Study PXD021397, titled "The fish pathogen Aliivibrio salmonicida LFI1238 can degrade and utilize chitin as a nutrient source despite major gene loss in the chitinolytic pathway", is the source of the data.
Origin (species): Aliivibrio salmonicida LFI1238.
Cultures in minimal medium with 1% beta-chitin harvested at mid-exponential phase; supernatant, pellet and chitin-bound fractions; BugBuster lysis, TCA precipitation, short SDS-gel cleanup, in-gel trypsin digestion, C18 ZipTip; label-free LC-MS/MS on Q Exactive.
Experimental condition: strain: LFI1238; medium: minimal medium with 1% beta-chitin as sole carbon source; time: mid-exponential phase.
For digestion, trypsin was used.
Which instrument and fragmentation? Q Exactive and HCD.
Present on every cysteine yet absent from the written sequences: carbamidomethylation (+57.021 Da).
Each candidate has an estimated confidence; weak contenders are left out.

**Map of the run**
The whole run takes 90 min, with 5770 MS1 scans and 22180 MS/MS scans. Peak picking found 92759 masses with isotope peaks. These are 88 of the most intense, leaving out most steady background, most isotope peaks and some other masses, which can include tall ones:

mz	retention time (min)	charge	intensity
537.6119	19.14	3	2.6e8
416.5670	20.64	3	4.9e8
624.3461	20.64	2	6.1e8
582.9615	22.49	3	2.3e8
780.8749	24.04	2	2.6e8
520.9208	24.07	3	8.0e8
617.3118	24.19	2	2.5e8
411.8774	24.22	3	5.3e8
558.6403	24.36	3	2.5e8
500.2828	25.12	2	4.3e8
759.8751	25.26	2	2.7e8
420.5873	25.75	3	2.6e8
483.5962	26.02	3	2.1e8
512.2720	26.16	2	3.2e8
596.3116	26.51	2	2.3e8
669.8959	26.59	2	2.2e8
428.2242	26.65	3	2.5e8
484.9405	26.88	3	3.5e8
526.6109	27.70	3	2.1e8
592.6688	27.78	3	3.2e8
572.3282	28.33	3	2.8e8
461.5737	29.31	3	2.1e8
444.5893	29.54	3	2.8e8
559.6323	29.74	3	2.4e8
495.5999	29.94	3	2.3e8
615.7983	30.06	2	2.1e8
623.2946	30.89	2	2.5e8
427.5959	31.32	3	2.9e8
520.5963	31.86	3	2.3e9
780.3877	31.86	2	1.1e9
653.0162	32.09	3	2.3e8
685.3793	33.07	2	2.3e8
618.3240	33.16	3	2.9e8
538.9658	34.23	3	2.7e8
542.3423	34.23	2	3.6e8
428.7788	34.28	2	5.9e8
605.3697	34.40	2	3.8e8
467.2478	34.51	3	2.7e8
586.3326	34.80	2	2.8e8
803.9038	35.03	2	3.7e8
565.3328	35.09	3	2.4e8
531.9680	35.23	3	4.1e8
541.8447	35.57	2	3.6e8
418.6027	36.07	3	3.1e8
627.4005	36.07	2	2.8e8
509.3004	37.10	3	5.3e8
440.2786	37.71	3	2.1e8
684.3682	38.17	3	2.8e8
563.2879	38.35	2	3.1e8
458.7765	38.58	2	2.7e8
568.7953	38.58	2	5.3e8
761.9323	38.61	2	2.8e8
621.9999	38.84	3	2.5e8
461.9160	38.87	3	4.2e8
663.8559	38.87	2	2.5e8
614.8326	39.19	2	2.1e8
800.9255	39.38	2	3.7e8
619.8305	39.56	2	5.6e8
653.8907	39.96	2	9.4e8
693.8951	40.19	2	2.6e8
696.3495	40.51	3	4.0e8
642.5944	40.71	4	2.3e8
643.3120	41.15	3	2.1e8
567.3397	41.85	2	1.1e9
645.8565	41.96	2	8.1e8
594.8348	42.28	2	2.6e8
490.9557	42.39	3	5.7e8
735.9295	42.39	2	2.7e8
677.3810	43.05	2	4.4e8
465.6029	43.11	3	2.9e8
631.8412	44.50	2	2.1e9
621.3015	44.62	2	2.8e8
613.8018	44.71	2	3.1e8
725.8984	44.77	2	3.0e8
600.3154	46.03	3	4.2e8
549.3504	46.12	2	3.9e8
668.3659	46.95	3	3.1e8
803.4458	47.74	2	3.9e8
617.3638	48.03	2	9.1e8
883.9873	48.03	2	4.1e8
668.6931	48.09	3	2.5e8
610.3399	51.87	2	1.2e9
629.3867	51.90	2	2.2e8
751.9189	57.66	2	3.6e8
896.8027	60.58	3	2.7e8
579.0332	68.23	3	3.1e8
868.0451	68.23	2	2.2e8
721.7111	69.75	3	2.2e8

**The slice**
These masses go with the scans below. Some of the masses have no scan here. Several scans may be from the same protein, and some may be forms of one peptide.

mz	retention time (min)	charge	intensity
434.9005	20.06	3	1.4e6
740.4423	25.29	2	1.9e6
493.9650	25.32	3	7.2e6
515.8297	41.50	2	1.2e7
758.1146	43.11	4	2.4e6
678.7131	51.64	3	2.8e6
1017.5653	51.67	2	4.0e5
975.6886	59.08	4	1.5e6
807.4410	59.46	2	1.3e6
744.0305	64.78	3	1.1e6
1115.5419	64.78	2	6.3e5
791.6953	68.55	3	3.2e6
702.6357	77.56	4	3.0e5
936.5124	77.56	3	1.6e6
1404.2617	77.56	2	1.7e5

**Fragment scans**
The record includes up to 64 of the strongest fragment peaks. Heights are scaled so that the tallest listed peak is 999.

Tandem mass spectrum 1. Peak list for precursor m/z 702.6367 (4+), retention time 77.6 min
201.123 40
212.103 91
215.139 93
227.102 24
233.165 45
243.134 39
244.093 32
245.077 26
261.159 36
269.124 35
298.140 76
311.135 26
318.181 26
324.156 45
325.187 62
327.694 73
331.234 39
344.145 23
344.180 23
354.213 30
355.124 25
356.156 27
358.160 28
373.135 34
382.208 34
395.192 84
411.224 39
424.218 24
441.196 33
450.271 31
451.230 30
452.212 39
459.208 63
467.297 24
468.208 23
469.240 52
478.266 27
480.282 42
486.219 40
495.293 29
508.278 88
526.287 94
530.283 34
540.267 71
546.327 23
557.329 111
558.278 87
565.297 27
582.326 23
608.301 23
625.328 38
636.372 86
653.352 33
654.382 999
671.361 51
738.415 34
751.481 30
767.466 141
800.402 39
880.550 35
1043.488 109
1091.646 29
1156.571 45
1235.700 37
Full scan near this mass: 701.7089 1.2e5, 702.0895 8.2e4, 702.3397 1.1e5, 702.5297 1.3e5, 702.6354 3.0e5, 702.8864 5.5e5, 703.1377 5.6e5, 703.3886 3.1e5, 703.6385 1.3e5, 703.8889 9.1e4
Ion assignments: 331.234 y3, 557.329 y5, 654.382 y6, 327.694 y6^2, 767.466 y7, 880.550 y8, 1091.646 y10, 546.327 y10^2, 1235.700 y12, 215.139 b2, 344.180 b3, 459.208 b4, 558.278 b5, 671.361 b6, 800.402 b7, 1043.488 b10, 1156.571 b11, 636.372 y6-18, 441.196 b4-18, 540.267 b5-18, 653.352 b6-18, 530.283 a5, 212.103 int PN, 227.102 int PE, 233.165 int LF-28, 243.134 int LE, 244.093 int GAD, 245.077 int ED, 261.159 int LF, 269.124 int GPN, 298.140 int PEA, 318.181 int FLG, 324.156 int PPE, 325.187 int PNL, 344.145 int EDV, 356.156 int SGPN, 358.160 int LED, 373.135 int EGAD, 382.208 int GPNL, 395.192 int PPEA, 411.224 int PEAL, 508.278 int PPEAL
Shortlist:
1) TLEDVIEGADLFLGVSGPNLLPPEALK, 90%

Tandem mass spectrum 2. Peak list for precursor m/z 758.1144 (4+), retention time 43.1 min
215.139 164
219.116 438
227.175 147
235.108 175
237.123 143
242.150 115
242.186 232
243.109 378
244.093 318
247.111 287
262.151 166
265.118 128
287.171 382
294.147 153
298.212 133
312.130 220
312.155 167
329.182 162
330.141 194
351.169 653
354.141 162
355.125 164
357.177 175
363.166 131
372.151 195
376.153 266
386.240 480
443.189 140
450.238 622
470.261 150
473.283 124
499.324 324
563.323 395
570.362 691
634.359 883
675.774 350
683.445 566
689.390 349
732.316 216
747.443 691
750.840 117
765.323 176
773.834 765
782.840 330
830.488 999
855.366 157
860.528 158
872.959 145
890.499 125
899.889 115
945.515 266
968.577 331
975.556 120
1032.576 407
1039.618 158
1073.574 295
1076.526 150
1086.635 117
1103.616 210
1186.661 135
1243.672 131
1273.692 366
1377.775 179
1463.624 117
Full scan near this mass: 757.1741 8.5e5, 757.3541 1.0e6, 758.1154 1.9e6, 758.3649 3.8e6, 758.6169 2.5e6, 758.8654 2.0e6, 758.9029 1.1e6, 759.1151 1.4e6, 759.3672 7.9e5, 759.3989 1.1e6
Ion assignments: none
Shortlist: no peptide assigned

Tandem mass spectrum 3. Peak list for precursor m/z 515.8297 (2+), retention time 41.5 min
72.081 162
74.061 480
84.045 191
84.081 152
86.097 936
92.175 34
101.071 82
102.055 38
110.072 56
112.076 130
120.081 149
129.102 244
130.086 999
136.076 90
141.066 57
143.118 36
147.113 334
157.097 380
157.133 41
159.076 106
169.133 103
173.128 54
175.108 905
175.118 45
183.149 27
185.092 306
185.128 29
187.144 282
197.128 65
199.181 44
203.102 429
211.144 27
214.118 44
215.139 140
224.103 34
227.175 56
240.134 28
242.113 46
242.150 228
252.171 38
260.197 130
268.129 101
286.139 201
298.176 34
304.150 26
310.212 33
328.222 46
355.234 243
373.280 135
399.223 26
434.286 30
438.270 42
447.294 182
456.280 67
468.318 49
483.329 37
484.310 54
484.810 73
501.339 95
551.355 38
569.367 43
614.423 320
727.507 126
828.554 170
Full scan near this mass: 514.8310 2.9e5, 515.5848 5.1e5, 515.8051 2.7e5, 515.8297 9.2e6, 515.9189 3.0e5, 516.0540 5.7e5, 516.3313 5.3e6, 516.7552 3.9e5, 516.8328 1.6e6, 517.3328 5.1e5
Ion assignments: 147.113 y1, 260.197 y2, 373.280 y3, 501.339 y4, 614.423 y5, 727.507 y6, 828.554 y7, 203.102 b2, 304.150 b3, 129.102 y1-18, 130.086 y1-17, 483.329 y4-18, 484.310 y4-17, 185.092 b2-18, 286.139 b3-18, 399.223 b4-18, 74.061 a1, 175.108 a2, 187.144 int TI-28, 197.128 int TI-18, 199.181 int IL-28, 215.139 int TI, 227.175 int IL, 242.150 int LQ, 310.212 int TIL-18, 328.222 int TIL, 355.234 int ILQ, 456.280 int TILQ, 468.318 int ILQL, 84.045 imm Q-17, 84.081 imm K-17, 86.097 imm L/I, 101.071 imm Q
Shortlist:
1) TTTILQLLK, 99%

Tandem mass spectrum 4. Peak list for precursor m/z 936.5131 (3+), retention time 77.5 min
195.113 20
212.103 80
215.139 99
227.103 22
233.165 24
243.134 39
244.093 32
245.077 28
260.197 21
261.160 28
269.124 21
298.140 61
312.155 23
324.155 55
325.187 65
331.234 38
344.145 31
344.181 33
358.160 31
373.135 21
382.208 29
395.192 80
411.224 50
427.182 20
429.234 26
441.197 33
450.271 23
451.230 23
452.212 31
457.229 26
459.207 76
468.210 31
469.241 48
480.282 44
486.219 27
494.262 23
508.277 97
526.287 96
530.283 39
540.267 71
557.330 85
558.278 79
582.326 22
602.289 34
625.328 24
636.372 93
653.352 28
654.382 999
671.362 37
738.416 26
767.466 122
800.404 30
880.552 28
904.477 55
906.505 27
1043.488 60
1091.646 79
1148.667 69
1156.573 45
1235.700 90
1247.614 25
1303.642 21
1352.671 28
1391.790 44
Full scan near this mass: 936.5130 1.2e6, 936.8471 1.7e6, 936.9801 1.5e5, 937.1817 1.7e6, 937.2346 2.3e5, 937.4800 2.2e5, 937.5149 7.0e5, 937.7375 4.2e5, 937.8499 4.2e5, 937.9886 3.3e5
The same neutral mass as scan 1, at another charge and at about the same time. Recurring here: scan 1's b11, y3, y5, y6, y7, y8, y10 and y12.
Ion assignments: 260.197 y2, 331.234 y3, 557.330 y5, 654.382 y6, 767.466 y7, 880.552 y8, 1091.646 y10, 1148.667 y11, 1235.700 y12, 1391.790 y14, 215.139 b2, 344.181 b3, 459.207 b4, 558.278 b5, 671.362 b6, 800.404 b7, 1043.488 b10, 1156.573 b11, 1303.642 b12, 636.372 y6-18, 441.197 b4-18, 540.267 b5-18, 653.352 b6-18, 530.283 a5, 195.113 int PP, 212.103 int PN, 227.103 int PE, 233.165 int LF-28, 243.134 int LE, 244.093 int GAD, 245.077 int ED, 261.160 int LF, 269.124 int GPN, 298.140 int PEA, 324.155 int PPE, 325.187 int PNL, 344.145 int EDV, 358.160 int LED, 373.135 int EGAD, 382.208 int GPNL, 395.192 int PPEA, 411.224 int PEAL, 457.229 int LEDV, 508.277 int PPEAL
Shortlist:
1) TLEDVIEGADLFLGVSGPNLLPPEALK, 90%

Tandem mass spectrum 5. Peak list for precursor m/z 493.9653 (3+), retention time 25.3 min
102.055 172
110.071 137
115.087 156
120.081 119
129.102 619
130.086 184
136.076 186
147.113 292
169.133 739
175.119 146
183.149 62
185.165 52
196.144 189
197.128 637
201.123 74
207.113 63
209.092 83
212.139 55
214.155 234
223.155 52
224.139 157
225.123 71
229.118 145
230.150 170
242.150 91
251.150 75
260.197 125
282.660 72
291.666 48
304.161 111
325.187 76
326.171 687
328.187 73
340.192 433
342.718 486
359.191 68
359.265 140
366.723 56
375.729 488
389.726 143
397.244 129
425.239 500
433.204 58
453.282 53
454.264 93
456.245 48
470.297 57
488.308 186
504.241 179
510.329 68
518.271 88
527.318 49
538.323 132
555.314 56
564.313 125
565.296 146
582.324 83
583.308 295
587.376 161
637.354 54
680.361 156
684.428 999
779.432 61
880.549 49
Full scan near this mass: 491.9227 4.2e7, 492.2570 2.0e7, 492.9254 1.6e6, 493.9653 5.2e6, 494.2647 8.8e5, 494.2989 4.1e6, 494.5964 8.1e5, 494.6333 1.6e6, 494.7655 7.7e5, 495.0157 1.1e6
Ion assignments: 147.113 y1, 260.197 y2, 359.265 y3, 488.308 y4, 587.376 y5, 684.428 y6, 342.718 y6^2, 880.549 y8, 242.150 b2, 129.102 y1-18, 130.086 y1-17, 470.297 y4-18, 224.139 b2-18, 225.123 b2-17, 325.187 b3-18, 326.171 b3-17, 453.282 b4-18, 454.264 b4-17, 582.324 b5-18, 583.308 b5-17, 291.666 b5-18^2, 680.361 b6-17, 340.192 b6-18^2, 779.432 b7-17, 389.726 b7-18^2, 214.155 a2, 169.133 int PV-28, 197.128 int PV, 201.123 int VE-28, 212.139 int TK-18, 229.118 int VE, 230.150 int TK, 328.187 int VEV, 359.191 int TKE, 425.239 int VPVE, 456.245 int TKEP, 538.323 int PVEVL, 102.055 imm E
Shortlist:
1) QLTKEPVPVEVLK, 99%

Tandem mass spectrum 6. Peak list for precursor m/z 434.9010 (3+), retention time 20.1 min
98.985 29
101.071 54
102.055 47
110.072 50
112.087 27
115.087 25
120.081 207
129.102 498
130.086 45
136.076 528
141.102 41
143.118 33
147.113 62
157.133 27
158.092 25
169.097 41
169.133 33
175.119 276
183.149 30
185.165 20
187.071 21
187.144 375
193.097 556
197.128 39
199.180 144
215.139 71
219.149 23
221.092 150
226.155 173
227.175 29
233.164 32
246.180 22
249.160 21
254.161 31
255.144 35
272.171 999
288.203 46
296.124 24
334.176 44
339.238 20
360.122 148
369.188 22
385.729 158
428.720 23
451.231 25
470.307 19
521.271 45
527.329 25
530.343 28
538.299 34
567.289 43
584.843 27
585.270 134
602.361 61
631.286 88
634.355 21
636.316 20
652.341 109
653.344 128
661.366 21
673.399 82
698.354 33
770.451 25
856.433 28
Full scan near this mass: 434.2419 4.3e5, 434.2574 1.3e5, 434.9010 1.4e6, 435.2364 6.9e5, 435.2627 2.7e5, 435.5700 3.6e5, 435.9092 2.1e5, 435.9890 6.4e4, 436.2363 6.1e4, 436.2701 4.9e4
Ion assignments: 175.119 y1, 272.171 y2, 631.286 y5, 856.433 y7, 428.720 y7^2, 221.092 b2, 334.176 b3, 158.092 y1-17, 254.161 y2-18, 255.144 y2-17, 369.188 y3-18, 567.289 y5-64, 193.097 a2, 199.180 int II-28, 226.155 int PK, 227.175 int II, 339.238 int IPK, 360.122 int PM[Oxidation]D, 585.270 int PKPM[Oxidation]D, 112.087 imm R-17, 136.076 imm Y
Shortlist:
1) GYIIPKPM[Oxidation]DPR, 99%

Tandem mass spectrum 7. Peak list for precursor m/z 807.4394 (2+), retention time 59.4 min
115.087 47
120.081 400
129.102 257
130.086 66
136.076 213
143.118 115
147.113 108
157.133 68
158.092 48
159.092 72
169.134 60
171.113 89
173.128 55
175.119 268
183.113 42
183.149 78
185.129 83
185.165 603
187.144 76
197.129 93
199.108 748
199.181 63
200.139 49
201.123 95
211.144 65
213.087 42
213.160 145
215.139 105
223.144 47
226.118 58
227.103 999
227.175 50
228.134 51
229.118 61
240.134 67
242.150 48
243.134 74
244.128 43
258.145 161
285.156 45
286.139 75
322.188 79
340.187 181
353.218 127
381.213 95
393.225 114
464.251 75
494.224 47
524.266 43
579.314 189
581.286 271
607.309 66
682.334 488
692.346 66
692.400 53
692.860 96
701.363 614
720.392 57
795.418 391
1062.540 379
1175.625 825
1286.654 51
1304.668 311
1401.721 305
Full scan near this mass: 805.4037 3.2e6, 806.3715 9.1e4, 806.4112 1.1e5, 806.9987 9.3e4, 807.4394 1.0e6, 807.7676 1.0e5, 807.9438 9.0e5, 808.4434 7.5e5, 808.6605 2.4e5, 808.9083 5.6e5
Ion assignments: none
Shortlist: unassigned

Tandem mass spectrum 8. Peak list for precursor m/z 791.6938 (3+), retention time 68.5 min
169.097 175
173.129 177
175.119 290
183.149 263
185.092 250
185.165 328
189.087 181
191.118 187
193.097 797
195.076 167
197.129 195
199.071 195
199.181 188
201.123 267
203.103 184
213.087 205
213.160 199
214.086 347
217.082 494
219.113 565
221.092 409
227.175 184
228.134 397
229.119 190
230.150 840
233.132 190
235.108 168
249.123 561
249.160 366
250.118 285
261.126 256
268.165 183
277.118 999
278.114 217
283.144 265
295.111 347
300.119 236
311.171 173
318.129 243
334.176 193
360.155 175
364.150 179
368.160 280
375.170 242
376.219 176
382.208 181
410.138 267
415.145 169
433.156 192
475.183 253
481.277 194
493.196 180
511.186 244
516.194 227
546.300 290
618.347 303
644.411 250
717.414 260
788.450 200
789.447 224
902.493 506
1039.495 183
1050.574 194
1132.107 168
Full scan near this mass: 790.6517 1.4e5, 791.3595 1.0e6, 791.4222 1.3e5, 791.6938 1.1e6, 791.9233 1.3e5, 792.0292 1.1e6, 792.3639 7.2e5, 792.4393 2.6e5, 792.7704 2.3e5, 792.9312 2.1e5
Ion assignments: none
Shortlist: unidentified

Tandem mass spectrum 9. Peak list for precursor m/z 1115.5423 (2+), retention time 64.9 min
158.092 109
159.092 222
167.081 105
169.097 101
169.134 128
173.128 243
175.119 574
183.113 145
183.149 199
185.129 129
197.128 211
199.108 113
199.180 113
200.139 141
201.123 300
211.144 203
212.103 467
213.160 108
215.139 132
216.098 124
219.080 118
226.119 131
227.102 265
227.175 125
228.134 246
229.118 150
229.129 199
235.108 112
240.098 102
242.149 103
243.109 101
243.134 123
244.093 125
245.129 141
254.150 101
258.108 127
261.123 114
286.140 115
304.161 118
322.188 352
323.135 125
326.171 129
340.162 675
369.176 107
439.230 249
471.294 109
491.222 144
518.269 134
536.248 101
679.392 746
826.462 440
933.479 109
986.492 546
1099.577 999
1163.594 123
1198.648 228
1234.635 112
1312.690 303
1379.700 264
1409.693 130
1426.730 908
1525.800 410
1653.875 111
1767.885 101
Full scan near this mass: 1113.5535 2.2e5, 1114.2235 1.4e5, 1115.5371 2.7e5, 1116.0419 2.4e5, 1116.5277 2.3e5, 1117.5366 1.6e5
Ion assignments: 175.119 y1, 322.188 y2, 679.392 y5, 826.462 y6, 986.492 y7, 1099.577 y8, 1198.648 y9, 1312.690 y10, 1426.730 y11, 1525.800 y12, 158.092 y1-17, 1409.693 y11-17, 200.139 int QV-28, 212.103 int PN, 213.160 int VL, 228.134 int QV, 243.109 int NQ, 245.129 int FP, 261.123 int YP, 340.162 int PNQ, 439.230 int PNQV
Shortlist:
1) SDYPNQVNNVLCFPFIFR, 99%

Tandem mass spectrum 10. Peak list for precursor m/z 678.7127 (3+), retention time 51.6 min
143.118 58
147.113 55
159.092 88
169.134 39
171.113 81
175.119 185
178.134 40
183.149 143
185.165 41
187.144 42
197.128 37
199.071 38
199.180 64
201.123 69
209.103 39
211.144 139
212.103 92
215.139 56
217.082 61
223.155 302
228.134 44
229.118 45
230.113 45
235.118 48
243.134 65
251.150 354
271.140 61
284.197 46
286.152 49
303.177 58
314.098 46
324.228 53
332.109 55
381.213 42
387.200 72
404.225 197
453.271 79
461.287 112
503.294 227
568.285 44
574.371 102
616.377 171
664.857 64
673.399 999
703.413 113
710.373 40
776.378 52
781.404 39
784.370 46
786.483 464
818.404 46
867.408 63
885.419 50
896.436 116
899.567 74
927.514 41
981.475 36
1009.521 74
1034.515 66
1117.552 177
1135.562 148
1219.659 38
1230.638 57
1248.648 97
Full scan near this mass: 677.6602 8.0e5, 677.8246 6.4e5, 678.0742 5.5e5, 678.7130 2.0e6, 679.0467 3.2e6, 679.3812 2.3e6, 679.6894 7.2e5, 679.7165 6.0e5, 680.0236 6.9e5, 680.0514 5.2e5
Ion assignments: 175.119 y1, 303.177 y2, 404.225 y3, 503.294 y4, 616.377 y5, 673.399 y6, 786.483 y7, 899.567 y8, 251.150 b2, 461.287 b4, 574.371 b5, 703.413 b6, 1034.515 b9, 1135.562 b10, 568.285 b10^2, 1248.648 b11, 286.152 y2-17, 387.200 y3-17, 1117.552 b10-18, 1230.638 b11-18, 223.155 a2, 143.118 int IG-28, 171.113 int IG, 183.149 int IP-28, 187.144 int TL-28, 197.128 int TL-18, 199.071 int TD-18, 201.123 int VT, 211.144 int IP, 212.103 int TQ-18, 215.139 int TL, 217.082 int TD, 230.113 int TQ, 243.134 int IE, 284.197 int LIG, 314.098 int TDD-18, 324.228 int IPI, 332.109 int TDD, 453.271 int PIIE
Shortlist:
1) HIPIIETDDTLIGLVTQR, 99%
Likely interfering peptide: AAQIAEYAPLIDASIEYAK, charge 3, m/z 679.69; its peaks: 147.113 y1, 271.140 b3, 381.213 y3, 710.373 y6, 781.404 y7, 818.404 b8, 896.436 y8, 1009.521 y9, 1219.659 y11

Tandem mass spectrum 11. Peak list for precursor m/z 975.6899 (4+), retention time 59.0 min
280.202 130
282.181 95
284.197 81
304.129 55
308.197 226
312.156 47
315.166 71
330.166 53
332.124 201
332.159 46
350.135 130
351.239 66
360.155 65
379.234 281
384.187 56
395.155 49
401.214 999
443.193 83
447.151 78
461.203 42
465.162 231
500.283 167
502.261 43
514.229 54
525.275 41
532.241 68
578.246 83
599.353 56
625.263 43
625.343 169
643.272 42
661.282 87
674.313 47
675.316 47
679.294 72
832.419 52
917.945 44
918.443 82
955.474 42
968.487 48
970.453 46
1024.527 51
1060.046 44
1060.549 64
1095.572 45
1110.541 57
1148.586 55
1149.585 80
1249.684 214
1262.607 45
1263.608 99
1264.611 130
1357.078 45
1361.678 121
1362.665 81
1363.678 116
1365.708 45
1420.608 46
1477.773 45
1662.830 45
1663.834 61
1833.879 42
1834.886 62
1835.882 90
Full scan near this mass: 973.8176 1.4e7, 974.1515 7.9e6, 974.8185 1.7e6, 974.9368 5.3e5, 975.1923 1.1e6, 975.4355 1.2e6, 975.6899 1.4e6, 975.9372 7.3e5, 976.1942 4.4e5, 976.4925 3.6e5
Ion assignments: none
Shortlist: unknown

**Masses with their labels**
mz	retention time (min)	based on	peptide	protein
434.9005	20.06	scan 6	GYIIPKPM[Oxidation]DPR	maeB
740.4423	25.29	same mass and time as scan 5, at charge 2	QLTKEPVPVEVLK	maeB
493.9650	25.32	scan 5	QLTKEPVPVEVLK	maeB
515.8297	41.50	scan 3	TTTILQLLK	Cobalamin synthesis protein (B6ERU0)
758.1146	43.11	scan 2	not assigned	-
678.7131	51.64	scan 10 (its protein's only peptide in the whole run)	HIPIIETDDTLIGLVTQR	CBS domain-containing protein (B6EK67) (rests on one peptide)
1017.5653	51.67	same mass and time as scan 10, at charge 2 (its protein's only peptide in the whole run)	HIPIIETDDTLIGLVTQR	CBS domain-containing protein (B6EK67) (rests on one peptide)
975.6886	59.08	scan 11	not assigned	-
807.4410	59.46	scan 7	not assigned	-
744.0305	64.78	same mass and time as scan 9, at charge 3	SDYPNQVNNVLCFPFIFR	maeB
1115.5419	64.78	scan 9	SDYPNQVNNVLCFPFIFR	maeB
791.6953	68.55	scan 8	not assigned	-
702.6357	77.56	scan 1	TLEDVIEGADLFLGVSGPNLLPPEALK	maeB
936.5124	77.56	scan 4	TLEDVIEGADLFLGVSGPNLLPPEALK	maeB
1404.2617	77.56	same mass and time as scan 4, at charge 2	TLEDVIEGADLFLGVSGPNLLPPEALK	maeB

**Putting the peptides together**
- Scans 1, 4, 5, 6 and 9: 4 peptides of NADP-dependent malic enzyme (maeB, B6EMM5). These scans cover residues 247-273, 310-327, 351-363 and 375-385 of its 415 residues.